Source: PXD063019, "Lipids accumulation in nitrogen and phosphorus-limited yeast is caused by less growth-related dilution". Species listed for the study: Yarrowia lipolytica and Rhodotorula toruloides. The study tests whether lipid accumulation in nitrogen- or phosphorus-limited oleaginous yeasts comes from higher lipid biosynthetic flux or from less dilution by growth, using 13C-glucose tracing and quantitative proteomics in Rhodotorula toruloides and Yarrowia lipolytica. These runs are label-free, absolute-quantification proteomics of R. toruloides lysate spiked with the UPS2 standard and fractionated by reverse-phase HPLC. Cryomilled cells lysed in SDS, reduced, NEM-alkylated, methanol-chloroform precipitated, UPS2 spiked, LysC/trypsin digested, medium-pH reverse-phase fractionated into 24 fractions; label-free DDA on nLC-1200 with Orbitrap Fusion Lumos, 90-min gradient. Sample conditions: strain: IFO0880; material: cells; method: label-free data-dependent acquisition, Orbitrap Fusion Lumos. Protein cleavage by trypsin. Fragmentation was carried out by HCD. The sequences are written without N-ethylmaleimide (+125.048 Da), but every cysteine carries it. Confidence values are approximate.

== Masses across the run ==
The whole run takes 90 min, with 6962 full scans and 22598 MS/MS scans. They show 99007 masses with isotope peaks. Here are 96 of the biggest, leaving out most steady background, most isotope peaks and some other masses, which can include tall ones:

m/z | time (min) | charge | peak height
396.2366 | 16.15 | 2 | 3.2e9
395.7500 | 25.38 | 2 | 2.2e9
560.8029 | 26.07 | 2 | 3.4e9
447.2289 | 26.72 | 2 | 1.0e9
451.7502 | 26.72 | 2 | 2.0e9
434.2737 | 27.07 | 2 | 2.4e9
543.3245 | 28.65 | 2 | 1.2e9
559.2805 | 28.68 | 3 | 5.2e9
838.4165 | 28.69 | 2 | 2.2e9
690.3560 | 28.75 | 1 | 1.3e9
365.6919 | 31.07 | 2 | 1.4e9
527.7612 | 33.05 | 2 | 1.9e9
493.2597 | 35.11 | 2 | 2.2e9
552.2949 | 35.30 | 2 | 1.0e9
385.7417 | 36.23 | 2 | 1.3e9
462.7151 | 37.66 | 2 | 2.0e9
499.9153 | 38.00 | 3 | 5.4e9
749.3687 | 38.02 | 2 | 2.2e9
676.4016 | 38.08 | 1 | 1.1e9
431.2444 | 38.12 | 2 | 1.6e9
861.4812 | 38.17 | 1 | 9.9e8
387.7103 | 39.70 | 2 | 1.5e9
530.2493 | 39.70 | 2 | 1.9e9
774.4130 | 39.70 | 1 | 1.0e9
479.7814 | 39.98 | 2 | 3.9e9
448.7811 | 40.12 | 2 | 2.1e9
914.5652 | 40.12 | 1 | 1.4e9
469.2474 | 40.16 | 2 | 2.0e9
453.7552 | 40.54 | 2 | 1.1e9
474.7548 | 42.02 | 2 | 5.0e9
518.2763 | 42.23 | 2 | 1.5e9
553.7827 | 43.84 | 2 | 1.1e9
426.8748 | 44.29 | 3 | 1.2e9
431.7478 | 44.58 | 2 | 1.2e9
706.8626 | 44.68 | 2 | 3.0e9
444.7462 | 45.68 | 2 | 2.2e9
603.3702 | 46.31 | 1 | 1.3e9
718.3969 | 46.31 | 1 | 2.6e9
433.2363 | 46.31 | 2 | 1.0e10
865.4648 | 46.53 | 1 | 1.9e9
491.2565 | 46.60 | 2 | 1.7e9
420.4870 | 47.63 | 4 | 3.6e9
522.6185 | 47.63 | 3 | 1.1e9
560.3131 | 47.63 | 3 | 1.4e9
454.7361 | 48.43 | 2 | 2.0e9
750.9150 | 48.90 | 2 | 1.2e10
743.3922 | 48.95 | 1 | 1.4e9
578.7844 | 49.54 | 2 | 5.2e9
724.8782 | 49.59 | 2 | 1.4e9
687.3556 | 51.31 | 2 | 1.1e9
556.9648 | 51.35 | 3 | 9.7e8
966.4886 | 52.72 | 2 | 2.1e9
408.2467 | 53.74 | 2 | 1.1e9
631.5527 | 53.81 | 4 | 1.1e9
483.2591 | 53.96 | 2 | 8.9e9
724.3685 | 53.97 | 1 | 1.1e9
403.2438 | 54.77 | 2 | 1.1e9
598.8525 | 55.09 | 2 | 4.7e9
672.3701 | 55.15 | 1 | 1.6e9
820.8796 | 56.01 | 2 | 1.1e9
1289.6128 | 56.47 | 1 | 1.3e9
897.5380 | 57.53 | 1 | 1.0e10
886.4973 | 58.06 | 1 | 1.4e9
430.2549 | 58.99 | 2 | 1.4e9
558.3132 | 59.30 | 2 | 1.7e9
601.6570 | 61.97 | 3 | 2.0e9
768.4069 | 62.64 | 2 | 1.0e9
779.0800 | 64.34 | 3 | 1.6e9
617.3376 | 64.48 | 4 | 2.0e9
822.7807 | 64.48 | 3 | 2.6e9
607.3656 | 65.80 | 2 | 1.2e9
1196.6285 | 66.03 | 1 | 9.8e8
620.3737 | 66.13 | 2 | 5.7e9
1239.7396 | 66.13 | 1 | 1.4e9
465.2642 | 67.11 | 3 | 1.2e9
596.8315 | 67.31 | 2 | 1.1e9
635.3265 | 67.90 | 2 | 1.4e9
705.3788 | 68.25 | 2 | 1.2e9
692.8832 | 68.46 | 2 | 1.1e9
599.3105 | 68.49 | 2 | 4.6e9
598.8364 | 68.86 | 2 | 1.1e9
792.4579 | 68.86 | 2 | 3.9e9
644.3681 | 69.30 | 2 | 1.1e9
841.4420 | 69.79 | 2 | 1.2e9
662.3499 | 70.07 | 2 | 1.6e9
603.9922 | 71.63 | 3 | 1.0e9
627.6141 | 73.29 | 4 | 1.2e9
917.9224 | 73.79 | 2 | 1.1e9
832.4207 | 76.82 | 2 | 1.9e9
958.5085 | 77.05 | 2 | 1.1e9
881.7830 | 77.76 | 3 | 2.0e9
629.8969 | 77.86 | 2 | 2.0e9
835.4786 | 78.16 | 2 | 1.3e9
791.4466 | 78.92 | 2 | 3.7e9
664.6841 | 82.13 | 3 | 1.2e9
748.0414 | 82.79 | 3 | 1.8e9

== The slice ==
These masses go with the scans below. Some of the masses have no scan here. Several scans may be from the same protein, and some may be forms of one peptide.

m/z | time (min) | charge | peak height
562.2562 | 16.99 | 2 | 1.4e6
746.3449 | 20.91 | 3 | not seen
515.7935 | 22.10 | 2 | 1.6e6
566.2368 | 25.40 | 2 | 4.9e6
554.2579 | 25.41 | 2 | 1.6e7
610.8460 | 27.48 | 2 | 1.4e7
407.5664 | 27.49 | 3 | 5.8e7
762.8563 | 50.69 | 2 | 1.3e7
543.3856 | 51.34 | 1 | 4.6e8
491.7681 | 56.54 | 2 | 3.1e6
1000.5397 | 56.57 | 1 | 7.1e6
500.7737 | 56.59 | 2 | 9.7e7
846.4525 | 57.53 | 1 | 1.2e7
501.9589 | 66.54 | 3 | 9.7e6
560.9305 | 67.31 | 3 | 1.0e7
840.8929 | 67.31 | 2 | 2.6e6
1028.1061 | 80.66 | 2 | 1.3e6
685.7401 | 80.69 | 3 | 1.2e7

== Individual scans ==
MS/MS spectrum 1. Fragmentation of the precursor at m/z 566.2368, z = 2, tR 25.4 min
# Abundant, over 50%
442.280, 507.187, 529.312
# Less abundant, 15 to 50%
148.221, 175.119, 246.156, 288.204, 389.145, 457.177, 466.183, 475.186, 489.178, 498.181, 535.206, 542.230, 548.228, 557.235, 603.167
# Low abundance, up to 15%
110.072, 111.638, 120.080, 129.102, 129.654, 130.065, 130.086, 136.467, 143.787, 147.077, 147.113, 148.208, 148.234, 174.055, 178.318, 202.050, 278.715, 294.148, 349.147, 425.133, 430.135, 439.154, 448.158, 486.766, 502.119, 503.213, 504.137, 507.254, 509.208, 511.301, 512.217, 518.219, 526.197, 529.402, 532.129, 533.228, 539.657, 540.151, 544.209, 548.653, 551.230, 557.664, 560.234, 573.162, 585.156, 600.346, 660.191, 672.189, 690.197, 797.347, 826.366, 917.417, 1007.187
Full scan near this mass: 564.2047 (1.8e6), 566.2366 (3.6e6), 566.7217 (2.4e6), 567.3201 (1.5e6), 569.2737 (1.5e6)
Peak labels: {"175.119": "y1 +R", "246.156": "y2 +A", "442.280": "y4 +PV", "529.312": "y5 +S", "600.346": "y6 +A", "826.366": "y8 +SD[Cation:Al]", "532.129": "b5", "603.167": "b6 +A", "690.197": "b7 +S", "511.301": "y5-H2O", "585.156": "b6-H2O", "672.189": "b7-H2O", "147.077": "a2", "504.137": "a5", "557.235": "precursor-H2O++"}
Putative peptide: SSMSDASPVAR + an aluminium ion in place of three protons (+23.958 Da) (site open)
Reliability: highly likely, 90%
Alternatives: none
Source protein: RNA cytidine acetyltransferase (FGENESH: predicted gene_15.219, A0A0K3CQU4)

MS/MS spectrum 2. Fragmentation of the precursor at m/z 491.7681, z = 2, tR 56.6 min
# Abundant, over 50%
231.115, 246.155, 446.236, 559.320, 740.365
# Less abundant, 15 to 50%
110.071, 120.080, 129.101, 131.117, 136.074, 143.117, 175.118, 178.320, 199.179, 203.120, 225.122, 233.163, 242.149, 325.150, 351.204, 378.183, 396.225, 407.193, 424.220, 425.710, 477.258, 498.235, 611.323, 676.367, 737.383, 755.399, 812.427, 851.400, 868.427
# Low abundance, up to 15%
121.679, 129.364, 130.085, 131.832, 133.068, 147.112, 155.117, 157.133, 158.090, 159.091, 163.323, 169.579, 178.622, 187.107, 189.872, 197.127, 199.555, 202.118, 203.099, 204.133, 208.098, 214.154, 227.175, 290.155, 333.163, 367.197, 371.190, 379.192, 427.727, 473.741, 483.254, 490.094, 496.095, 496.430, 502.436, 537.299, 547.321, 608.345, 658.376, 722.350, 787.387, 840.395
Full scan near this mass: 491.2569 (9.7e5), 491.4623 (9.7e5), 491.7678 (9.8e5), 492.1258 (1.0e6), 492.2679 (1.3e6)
Peak labels: {"175.118": "y1 +R", "246.155": "y2 +A", "446.236": "y4 +AE", "559.320": "y5 +L", "658.376": "y6 +V", "755.399": "y7 +D[Dehydrated]", "812.427": "y8 +G", "325.150": "b4", "424.220": "b5 +V", "537.299": "b6 +L", "608.345": "b7 +A", "737.383": "b8 +E", "158.090": "y1-NH3", "143.117": "a2", "396.225": "a5", "483.254": "precursor-NH3++", "367.197": "internal IGD[Dehydrated]V"}
Putative peptide: GIGD[Dehydrated]VLAEAR
Reliability: highly likely, 90%
Alternatives: none
Source protein: RNA cytidine acetyltransferase (FGENESH: predicted gene_15.219, A0A0K3CQU4)

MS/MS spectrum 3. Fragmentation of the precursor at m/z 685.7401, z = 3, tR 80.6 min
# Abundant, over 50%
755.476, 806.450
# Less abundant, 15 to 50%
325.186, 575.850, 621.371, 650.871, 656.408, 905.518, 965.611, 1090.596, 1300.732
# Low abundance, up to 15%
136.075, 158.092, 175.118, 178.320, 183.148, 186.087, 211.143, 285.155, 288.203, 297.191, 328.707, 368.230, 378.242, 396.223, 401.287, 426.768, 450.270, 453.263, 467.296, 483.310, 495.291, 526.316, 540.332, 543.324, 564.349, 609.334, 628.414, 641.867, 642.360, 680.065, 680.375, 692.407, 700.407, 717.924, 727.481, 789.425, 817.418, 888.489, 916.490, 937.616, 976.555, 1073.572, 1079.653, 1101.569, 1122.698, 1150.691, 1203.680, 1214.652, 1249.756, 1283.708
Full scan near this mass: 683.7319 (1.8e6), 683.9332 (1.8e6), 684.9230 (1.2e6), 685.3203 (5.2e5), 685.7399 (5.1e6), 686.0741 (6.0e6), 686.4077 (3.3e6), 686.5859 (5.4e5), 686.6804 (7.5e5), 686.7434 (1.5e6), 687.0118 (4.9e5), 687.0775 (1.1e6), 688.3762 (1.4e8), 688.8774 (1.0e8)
Peak labels: {"175.118": "y1 +R", "288.203": "y2 +L", "401.287": "y3 +I", "564.349": "y4 +Y", "621.371": "y5 +G", "692.407": "y6 +A", "806.450": "y7 +N", "905.518": "y8 +V", "453.263": "y8++", "976.555": "y9 +A", "1090.596": "y10 +N", "1203.680": "y11 +I", "1300.732": "y12 +P", "650.871": "y12++", "700.407": "y13++ +V", "543.324": "b5", "656.408": "b6 +I", "328.707": "b6++", "755.476": "b7 +V", "378.242": "b7++", "426.768": "b8++ +P", "965.611": "b9 +I", "483.310": "b9++", "1079.653": "b10 +N", "540.332": "b10++", "1150.691": "b11 +A", "575.850": "b11++", "1249.756": "b12 +V", "717.924": "b14++ +NA", "158.092": "y1-NH3", "789.425": "y7-NH3", "888.489": "y8-NH3", "1073.572": "y10-NH3", "1283.708": "y12-NH3", "642.360": "y12-NH3++", "628.414": "a6", "727.481": "a7", "937.616": "a9", "1122.698": "a11", "680.065": "precursor-NH3+++", "183.148": "internal PI-CO", "186.087": "internal NA", "211.143": "internal PI", "285.155": "internal NAV", "325.186": "internal PIN", "396.223": "internal PINA", "495.291": "internal PINAV", "609.334": "internal PINAVN", "136.075": "imm. Y"}
Putative peptide: RLSSVIVPINAVNAGYILR
Reliability: almost certain, 99%
Alternatives: none
Source protein: Proteophosphoglycan ppg4 (FGENESH: predicted gene_15.32, A0A0K3CR01)

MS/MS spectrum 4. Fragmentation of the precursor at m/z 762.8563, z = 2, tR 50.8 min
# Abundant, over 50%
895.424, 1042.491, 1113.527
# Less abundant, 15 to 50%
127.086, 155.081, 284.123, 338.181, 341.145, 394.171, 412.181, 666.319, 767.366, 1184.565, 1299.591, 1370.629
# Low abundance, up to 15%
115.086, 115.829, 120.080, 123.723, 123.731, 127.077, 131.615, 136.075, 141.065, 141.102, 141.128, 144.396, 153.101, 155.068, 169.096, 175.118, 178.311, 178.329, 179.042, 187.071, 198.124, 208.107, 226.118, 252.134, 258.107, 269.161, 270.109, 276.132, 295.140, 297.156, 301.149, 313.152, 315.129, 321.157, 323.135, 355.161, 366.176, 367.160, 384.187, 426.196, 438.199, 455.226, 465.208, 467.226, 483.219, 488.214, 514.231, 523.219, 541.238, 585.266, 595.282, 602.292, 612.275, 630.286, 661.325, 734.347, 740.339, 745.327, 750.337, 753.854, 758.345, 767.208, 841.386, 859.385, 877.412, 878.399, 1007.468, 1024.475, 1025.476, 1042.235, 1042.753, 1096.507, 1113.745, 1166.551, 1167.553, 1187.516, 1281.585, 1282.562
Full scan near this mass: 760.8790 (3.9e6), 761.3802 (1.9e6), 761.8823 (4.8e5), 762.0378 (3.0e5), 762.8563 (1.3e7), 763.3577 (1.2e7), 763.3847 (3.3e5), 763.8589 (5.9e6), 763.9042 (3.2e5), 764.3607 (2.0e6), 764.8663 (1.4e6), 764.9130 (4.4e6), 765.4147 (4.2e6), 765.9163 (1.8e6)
Peak labels: {"175.118": "y1 +R", "338.181": "y2 +Y", "467.226": "y3 +E", "595.282": "y4 +Q", "666.319": "y5 +A", "767.366": "y6 +T", "895.424": "y7 +Q", "1042.491": "y8 +F", "1113.527": "y9 +A", "1184.565": "y10 +A", "1299.591": "y11 +D", "1370.629": "y12 +A", "734.347": "y13++ +P", "155.081": "b2 +GP", "226.118": "b3 +A", "341.145": "b4 +D", "412.181": "b5 +A", "483.219": "b6 +A", "630.286": "b7 +F", "758.345": "b8 +Q", "859.385": "b9 +T", "321.157": "y2-NH3", "750.337": "y6-NH3", "877.412": "y7-H2O", "878.399": "y7-NH3", "1024.475": "y8-H2O", "1096.507": "y9-NH3", "1166.551": "y10-H2O", "1281.585": "y11-H2O", "1282.562": "y11-NH3", "208.107": "b3-H2O", "323.135": "b4-H2O", "394.171": "b5-H2O", "465.208": "b6-H2O", "612.275": "b7-H2O", "740.339": "b8-H2O", "841.386": "b9-H2O", "127.086": "a2", "198.124": "a3", "313.152": "a4", "384.187": "a5", "455.226": "a6", "602.292": "a7", "753.854": "precursor-H2O++", "141.102": "internal PA-CO", "169.096": "internal PA", "187.071": "internal AD", "258.107": "internal QE", "276.132": "internal FQ", "284.123": "internal PAD", "301.149": "internal QTA", "355.161": "internal PADA", "426.196": "internal PADAA", "120.080": "imm. F", "136.075": "imm. Y", "1025.476": "y8-H2O 13C"}
Putative peptide: GPADAAFQTAQEYR
Reliability: almost certain, 99%
Alternatives: none
Source protein: RRM domain-containing protein (FGENESH: predicted gene_9.90, A0A0K3CIX2)

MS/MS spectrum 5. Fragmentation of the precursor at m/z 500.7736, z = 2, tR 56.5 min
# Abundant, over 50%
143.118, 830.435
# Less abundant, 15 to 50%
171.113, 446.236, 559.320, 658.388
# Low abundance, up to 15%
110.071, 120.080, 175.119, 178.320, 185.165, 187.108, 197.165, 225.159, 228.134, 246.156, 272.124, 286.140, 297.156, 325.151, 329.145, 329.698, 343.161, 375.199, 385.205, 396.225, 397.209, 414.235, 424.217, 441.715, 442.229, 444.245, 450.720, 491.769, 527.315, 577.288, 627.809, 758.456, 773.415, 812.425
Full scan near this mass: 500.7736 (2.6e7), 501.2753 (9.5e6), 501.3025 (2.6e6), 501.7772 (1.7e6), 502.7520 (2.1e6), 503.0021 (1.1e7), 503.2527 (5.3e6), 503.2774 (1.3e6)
Compared with scan 2, this peptide measures about 18.01 Da heavier. Recurring here: that scan's y1, y2, y4, y5 and y6. Shifted by that mass: scan 2's b4 to 343.161, b5 to 442.229, y7 to 773.415, y8 to 830.435.
Peak labels: {"175.119": "y1 +R", "246.156": "y2 +A", "375.199": "y3 +E", "446.236": "y4 +A", "559.320": "y5 +L", "658.388": "y6 +V", "329.698": "y6++", "773.415": "y7 +D", "830.435": "y8 +G", "171.113": "b2 +GI", "228.134": "b3 +G", "343.161": "b4 +D", "442.229": "b5 +V", "812.425": "y8-H2O", "325.151": "b4-H2O", "424.217": "b5-H2O", "143.118": "a2", "414.235": "a5", "491.769": "precursor-H2O++", "272.124": "internal GDV", "286.140": "internal IGD", "385.205": "internal IGDV"}
Putative peptide: GIGDVLAEAR
Reliability: almost certain, 99%
Alternatives: none
Source protein: RNA cytidine acetyltransferase (FGENESH: predicted gene_15.219, A0A0K3CQU4)

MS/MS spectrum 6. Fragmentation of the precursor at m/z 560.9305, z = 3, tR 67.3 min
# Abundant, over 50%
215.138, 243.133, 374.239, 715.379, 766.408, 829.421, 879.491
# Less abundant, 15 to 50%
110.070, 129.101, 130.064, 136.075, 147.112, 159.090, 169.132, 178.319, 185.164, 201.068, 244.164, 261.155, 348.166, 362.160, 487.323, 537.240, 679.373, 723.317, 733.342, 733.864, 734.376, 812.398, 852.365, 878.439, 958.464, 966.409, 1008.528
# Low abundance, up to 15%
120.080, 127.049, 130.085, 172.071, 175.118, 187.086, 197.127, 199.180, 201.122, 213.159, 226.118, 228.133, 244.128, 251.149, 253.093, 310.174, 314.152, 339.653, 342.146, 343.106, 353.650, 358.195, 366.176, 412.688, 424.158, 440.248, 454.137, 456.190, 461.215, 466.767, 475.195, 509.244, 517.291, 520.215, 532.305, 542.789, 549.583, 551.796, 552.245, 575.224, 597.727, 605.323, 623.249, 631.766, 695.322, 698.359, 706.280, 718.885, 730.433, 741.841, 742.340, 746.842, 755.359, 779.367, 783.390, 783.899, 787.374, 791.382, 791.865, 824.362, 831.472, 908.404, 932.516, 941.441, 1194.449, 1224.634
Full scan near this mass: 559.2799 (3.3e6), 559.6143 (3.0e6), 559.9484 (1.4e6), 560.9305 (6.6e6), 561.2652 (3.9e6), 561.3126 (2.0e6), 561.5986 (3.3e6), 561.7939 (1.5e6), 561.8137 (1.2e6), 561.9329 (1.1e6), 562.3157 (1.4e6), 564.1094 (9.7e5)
Peak labels: {"147.112": "y1 +K", "261.155": "y2 +N", "374.239": "y3 +L", "487.323": "y4 +L", "244.164": "y4++", "715.379": "y5 +C", "358.195": "y5++", "829.421": "y6 +N", "958.464": "y7 +E", "755.359": "y11++", "172.071": "b2 +GN", "424.158": "b4 +DH", "537.240": "b5 +L", "723.317": "b6 +W", "362.160": "b6++", "852.365": "b7 +E", "966.409": "b8 +N", "1194.449": "b9 +C", "597.727": "b9++", "129.101": "y1-H2O", "130.085": "y1-NH3", "244.128": "y2-NH3", "698.359": "y5-NH3", "941.441": "y7-NH3", "746.842": "y11-NH3++", "520.215": "b5-NH3", "353.650": "b6-NH3++", "475.195": "b8-NH3++", "509.244": "a5", "695.322": "a6", "824.362": "a7", "366.176": "internal DHL", "456.190": "internal NCL", "110.070": "imm. H", "159.090": "imm. W"}
Putative peptide: GNDHLWENCLLNK
Reliability: almost certain, 99%
Alternatives: none
Source protein: BY PROTMAP: gi|472585968|gb|EMS23510.1| mitochondrial small subunit ribosomal protein S28 [Rhodosporidium toruloides NP11] gi|647395634|emb|CDR37213.1| RHTO0S02e12090g1_1 [Rhodosporidium toruloides] (FGENESH: predicted gene_5.165, A0A0K3CAI3)

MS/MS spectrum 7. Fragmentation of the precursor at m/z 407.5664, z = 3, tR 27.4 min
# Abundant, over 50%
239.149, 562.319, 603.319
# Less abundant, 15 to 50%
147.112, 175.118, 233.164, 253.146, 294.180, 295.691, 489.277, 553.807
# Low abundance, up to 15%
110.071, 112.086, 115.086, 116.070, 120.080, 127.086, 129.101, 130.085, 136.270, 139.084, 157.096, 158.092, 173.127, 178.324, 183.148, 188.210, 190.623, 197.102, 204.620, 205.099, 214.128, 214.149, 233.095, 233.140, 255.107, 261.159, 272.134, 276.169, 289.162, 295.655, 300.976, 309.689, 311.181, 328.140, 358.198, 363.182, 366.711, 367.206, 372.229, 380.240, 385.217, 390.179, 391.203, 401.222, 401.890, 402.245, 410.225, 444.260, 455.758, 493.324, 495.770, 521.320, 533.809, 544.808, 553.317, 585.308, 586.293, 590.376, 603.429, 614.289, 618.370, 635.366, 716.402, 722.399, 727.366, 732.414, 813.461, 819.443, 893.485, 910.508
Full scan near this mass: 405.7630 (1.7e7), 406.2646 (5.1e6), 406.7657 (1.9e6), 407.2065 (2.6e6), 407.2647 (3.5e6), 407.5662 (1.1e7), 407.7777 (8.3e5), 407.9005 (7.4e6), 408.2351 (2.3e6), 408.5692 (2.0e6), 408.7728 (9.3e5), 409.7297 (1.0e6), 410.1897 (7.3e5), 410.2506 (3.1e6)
Peak labels: {"175.118": "y1 +R", "289.162": "y2 +N", "402.245": "y3 +L", "489.277": "y4 +S", "603.319": "y5 +N", "716.402": "y6 +I", "813.461": "y7 +P", "910.508": "y8 +P", "455.758": "y8++", "533.809": "y9++ +R", "562.319": "y10++ +G", "311.181": "b3 +PGR", "204.620": "b4++ +P", "253.146": "b5++ +P", "618.370": "b6 +I", "309.689": "b6++", "732.414": "b7 +N", "366.711": "b7++", "819.443": "b8 +S", "410.225": "b8++", "158.092": "y1-NH3", "272.134": "y2-NH3", "385.217": "y3-NH3", "585.308": "y5-H2O", "586.293": "y5-NH3", "893.485": "y8-NH3", "553.317": "y10-H2O++", "553.807": "y10-NH3++", "391.203": "b4-NH3", "358.198": "b7-NH3++", "401.222": "b8-H2O++", "127.086": "a2", "590.376": "a6", "401.890": "precursor-NH3+++", "214.128": "internal GR", "112.086": "imm. R-NH3"}
Putative peptide: PGRPPINSLNR
Reliability: almost certain, 99%
Alternatives: none
Source protein: Inositol-3-phosphate synthase (FGENESH: predicted gene_12.62, A0A0K3CS79)

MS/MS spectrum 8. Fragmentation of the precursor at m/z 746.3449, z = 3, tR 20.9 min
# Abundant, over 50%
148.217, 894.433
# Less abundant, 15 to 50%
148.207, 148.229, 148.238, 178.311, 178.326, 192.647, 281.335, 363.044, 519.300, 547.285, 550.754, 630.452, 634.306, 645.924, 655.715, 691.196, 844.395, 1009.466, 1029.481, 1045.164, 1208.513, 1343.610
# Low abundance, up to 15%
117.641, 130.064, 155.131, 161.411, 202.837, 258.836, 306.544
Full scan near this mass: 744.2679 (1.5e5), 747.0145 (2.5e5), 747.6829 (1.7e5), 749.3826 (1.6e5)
Peak labels: {"547.285": "y5", "634.306": "y6 +S", "894.433": "y8 +PY", "1009.466": "y9 +D", "844.395": "b9", "1029.481": "b11 +AN", "550.754": "b12++ +A", "1343.610": "b14 +QD"}
Putative peptide: RPSGSSQSGANAQDPYSPTSSR
Reliability: highly likely, 90%
Alternatives: none
Source protein: BY PROTMAP: gi|472582002|gb|EMS19710.1| Rho GTPase-activating protein [Rhodosporidium toruloides NP11] gi|647395051|emb|CDR36287.1| RHTO0S01e18338g1_1 [Rhodosporidium toruloides] (FGENESH: predicted gene_1.828, A0A0K3C8L7)

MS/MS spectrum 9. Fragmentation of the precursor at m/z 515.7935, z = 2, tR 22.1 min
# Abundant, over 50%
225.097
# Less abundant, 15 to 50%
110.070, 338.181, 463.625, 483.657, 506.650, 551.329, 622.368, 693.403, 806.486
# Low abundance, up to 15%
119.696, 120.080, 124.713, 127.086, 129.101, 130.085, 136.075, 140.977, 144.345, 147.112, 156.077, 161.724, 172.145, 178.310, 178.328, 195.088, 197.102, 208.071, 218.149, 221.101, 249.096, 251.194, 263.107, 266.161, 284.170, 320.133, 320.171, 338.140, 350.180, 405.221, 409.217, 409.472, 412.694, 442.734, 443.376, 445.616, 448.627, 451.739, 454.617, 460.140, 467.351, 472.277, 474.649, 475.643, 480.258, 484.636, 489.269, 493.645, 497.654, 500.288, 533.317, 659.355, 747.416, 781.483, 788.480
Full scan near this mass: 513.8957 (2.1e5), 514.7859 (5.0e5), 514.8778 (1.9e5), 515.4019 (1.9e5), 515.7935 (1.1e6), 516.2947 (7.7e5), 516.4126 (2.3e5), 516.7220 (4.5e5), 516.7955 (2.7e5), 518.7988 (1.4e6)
Peak labels: {"147.112": "y1 +K", "284.170": "y2 +H", "551.329": "y5 +PGL", "622.368": "y6 +A", "693.403": "y7 +A", "806.486": "y8 +L", "472.277": "y9++ +H", "225.097": "b2 +SH", "338.181": "b3 +L", "409.217": "b4 +A", "480.258": "b5 +A", "747.416": "b8 +PGL", "442.734": "b9++ +H", "129.101": "y1-H2O", "130.085": "y1-NH3", "266.161": "y2-H2O", "320.171": "b3-H2O", "197.102": "a2", "405.221": "internal PGLH", "110.070": "imm. H"}
Putative peptide: SHLAAPGLHK
Reliability: almost certain, 99%
Alternatives: none
Source protein: BY PROTMAP: gi|472582002|gb|EMS19710.1| Rho GTPase-activating protein [Rhodosporidium toruloides NP11] gi|647395051|emb|CDR36287.1| RHTO0S01e18338g1_1 [Rhodosporidium toruloides] (FGENESH: predicted gene_1.828, A0A0K3C8L7)

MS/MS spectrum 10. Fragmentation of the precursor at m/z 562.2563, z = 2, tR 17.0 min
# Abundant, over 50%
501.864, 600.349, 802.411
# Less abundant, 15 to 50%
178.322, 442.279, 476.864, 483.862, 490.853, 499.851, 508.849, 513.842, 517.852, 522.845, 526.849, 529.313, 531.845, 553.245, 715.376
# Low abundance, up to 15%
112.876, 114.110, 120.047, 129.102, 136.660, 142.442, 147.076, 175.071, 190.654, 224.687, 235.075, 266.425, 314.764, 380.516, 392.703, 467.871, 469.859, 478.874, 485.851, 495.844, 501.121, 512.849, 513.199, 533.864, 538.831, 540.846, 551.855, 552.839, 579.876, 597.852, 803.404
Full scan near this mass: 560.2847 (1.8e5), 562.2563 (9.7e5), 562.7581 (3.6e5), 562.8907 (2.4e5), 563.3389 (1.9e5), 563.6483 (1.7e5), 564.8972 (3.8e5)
Relative to scan 1, the neutral mass is about 7.96 Da lighter. The peaks in common include scan 1's y4, y5 and y6.
Peak labels: {"442.279": "y4", "529.313": "y5 +S", "600.349": "y6 +A", "715.376": "y7 +D", "802.411": "y8 +S", "175.071": "b2 +SS", "392.703": "y8-H2O++", "147.076": "a2"}
Putative peptide: SSM[Oxidation]SDASPVAR
Reliability: almost certain, 99%
Alternatives: none
Source protein: RNA cytidine acetyltransferase (FGENESH: predicted gene_15.219, A0A0K3CQU4)

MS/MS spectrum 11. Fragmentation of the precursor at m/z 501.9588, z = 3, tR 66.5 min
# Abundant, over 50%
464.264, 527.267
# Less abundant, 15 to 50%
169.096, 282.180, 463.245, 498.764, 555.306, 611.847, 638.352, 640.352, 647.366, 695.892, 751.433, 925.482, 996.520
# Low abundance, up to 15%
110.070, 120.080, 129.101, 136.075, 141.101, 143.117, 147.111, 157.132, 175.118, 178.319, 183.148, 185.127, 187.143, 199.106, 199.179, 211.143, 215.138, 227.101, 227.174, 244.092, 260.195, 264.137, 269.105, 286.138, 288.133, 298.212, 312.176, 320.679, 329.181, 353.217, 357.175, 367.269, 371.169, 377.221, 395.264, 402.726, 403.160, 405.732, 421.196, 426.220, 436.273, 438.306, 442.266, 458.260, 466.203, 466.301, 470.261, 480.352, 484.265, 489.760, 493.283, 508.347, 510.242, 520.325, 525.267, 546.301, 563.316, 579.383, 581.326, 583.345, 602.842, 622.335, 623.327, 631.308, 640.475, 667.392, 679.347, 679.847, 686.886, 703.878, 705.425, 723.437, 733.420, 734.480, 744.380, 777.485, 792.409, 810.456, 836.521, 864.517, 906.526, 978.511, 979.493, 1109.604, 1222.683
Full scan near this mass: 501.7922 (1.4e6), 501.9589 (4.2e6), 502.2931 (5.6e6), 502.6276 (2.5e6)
Peak labels: {"175.118": "y1 +R", "312.176": "y2 +H", "426.220": "y3 +N", "527.267": "y4 +T", "264.137": "y4++", "640.352": "y5 +I", "320.679": "y5++", "377.221": "y6++ +L", "810.456": "y7 +G", "405.732": "y7++", "925.482": "y8 +N[Deamidated]", "463.245": "y8++", "996.520": "y9 +A", "498.764": "y9++", "1109.604": "y10 +I", "555.306": "y10++", "1222.683": "y11 +L", "611.847": "y11++", "647.366": "y12++ +A", "695.892": "y13++ +P", "464.264": "y13+++", "211.143": "b2 +IP", "282.180": "b3 +A", "395.264": "b4 +L", "508.347": "b5 +I", "579.383": "b6 +A", "751.433": "b8 +N[Deamidated]G", "864.517": "b9 +L", "510.242": "y4-NH3", "622.335": "y5-H2O", "623.327": "y5-NH3", "978.511": "y9-H2O", "979.493": "y9-NH3", "489.760": "y9-H2O++", "546.301": "y10-H2O++", "602.842": "y11-H2O++", "686.886": "y13-H2O++", "733.420": "b8-H2O", "183.148": "a2", "367.269": "a4", "480.352": "a5", "723.437": "a8", "836.521": "a9", "141.101": "internal PA-CO", "157.132": "internal AL-CO", "169.096": "internal PA", "185.127": "internal AL", "187.143": "internal IT-CO", "199.179": "internal LI-CO", "215.138": "internal IT", "227.174": "internal LI", "244.092": "internal AN[Deamidated]G", "286.138": "internal N[Deamidated]GL", "298.212": "internal ALI", "329.181": "internal ITN", "357.175": "internal IAN[Deamidated]G", "442.266": "internal LITN", "466.301": "internal PALIA", "581.326": "internal PALIAN[Deamidated]", "110.070": "imm. H"}
Putative peptide: IPALIAN[Deamidated]GLITNHR
Reliability: almost certain, 99%
Alternatives: none
Source protein: RNA cytidine acetyltransferase (FGENESH: predicted gene_15.219, A0A0K3CQU4)

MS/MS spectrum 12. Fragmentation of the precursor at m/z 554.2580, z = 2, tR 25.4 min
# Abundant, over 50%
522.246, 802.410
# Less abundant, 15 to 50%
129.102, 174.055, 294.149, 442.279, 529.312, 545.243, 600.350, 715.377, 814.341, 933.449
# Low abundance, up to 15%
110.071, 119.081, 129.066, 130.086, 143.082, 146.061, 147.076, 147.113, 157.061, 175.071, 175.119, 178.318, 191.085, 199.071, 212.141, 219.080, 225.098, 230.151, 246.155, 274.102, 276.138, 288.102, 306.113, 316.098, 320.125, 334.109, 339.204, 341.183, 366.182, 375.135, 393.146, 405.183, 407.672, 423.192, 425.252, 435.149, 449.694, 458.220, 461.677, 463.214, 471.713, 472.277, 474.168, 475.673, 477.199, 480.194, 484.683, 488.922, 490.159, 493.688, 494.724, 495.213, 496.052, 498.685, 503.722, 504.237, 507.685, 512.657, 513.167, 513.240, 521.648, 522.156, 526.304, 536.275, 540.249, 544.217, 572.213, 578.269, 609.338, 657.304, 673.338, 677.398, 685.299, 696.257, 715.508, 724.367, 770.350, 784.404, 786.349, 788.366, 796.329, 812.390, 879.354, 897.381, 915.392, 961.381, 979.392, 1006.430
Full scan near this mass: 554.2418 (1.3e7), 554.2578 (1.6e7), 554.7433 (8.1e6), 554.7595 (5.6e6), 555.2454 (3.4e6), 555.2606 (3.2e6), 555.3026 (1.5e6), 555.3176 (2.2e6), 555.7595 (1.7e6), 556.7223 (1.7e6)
Relative to scan 10, this peptide measures about 16.00 Da lighter. Shared peaks include that scan's b2, y4, y5, y6, y7 and y8.
Peak labels: {"175.119": "y1 +R", "246.155": "y2 +A", "442.279": "y4 +PV", "529.312": "y5 +S", "600.350": "y6 +A", "715.377": "y7 +D", "802.410": "y8 +S", "933.449": "y9 +M", "175.071": "b2 +SS", "306.113": "b3 +M", "393.146": "b4 +S", "425.252": "y4-NH3", "784.404": "y8-H2O", "458.220": "y9-H2O++", "157.061": "b2-H2O", "288.102": "b3-H2O", "375.135": "b4-H2O", "490.159": "b5-H2O", "915.392": "b10-H2O", "147.076": "a2", "191.085": "internal SM-CO", "219.080": "internal SM", "274.102": "internal SDA", "316.098": "internal MSD-H2O", "334.109": "internal MSD"}
Putative peptide: SSMSDASPVAR
Reliability: almost certain, 99%
Alternatives: none
Source protein: RNA cytidine acetyltransferase (FGENESH: predicted gene_15.219, A0A0K3CQU4)

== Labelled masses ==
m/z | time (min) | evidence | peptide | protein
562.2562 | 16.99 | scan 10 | SSM[Oxidation]SDASPVAR | RNA cytidine acetyltransferase (A0A0K3CQU4)
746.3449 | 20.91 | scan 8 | RPSGSSQSGANAQDPYSPTSSR | BY PROTMAP: gi|472582002|gb|EMS19710.1| Rho GTPase-activating protein [Rhodosporidium toruloides NP11] gi|647395051|emb|CDR36287.1| RHTO0S01e18338g1_1 [Rhodosporidium toruloides] (A0A0K3C8L7)
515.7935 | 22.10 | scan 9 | SHLAAPGLHK | BY PROTMAP: gi|472582002|gb|EMS19710.1| Rho GTPase-activating protein [Rhodosporidium toruloides NP11] gi|647395051|emb|CDR36287.1| RHTO0S01e18338g1_1 [Rhodosporidium toruloides] (A0A0K3C8L7)
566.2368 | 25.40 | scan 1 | SSMSDASPVAR plus an aluminium ion in place of three protons (+23.958 Da), site not determined | RNA cytidine acetyltransferase (A0A0K3CQU4)
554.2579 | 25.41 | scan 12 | SSMSDASPVAR | RNA cytidine acetyltransferase (A0A0K3CQU4)
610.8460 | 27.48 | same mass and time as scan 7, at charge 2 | PGRPPINSLNR | Inositol-3-phosphate synthase (A0A0K3CS79)
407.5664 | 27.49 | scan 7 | PGRPPINSLNR | Inositol-3-phosphate synthase (A0A0K3CS79)
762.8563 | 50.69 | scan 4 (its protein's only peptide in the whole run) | GPADAAFQTAQEYR | RRM domain-containing protein (A0A0K3CIX2) (rests on one peptide)
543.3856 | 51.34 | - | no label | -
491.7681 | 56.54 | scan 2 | GIGD[Dehydrated]VLAEAR | RNA cytidine acetyltransferase (A0A0K3CQU4)
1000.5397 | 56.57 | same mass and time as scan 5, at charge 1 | GIGDVLAEAR | RNA cytidine acetyltransferase (A0A0K3CQU4)
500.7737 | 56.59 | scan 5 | GIGDVLAEAR | RNA cytidine acetyltransferase (A0A0K3CQU4)
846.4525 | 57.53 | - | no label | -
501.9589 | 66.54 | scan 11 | IPALIAN[Deamidated]GLITNHR | RNA cytidine acetyltransferase (A0A0K3CQU4)
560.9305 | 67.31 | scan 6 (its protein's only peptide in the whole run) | GNDHLWENCLLNK | BY PROTMAP: gi|472585968|gb|EMS23510.1| mitochondrial small subunit ribosomal protein S28 [Rhodosporidium toruloides NP11] gi|647395634|emb|CDR37213.1| RHTO0S02e12090g1_1 [Rhodosporidium toruloides] (A0A0K3CAI3) (rests on one peptide)
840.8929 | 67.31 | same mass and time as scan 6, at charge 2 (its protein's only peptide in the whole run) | GNDHLWENCLLNK | BY PROTMAP: gi|472585968|gb|EMS23510.1| mitochondrial small subunit ribosomal protein S28 [Rhodosporidium toruloides NP11] gi|647395634|emb|CDR37213.1| RHTO0S02e12090g1_1 [Rhodosporidium toruloides] (A0A0K3CAI3) (rests on one peptide)
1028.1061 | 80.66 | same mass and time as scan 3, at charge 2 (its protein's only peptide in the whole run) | RLSSVIVPINAVNAGYILR | Proteophosphoglycan ppg4 (A0A0K3CR01) (rests on one peptide)
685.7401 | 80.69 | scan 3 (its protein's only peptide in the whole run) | RLSSVIVPINAVNAGYILR | Proteophosphoglycan ppg4 (A0A0K3CR01) (rests on one peptide)

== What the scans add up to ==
- Scans 1, 2, 5, 10, 11 and 12: 3 peptides of RNA cytidine acetyltransferase (FGENESH: predicted gene_15.219, A0A0K3CQU4). These scans cover residues 17-30, 193-203 and 277-286 of its 1103 residues.
- Scans 8 and 9: 2 peptides of BY PROTMAP: gi|472582002|gb|EMS19710.1| Rho GTPase-activating protein [Rhodosporidium toruloides NP11] gi|647395051|emb|CDR36287.1| RHTO0S01e18338g1_1 [Rhodosporidium toruloides] (FGENESH: predicted gene_1.828, A0A0K3C8L7). These scans cover residues 31-52 and 189-198 of its 927 residues.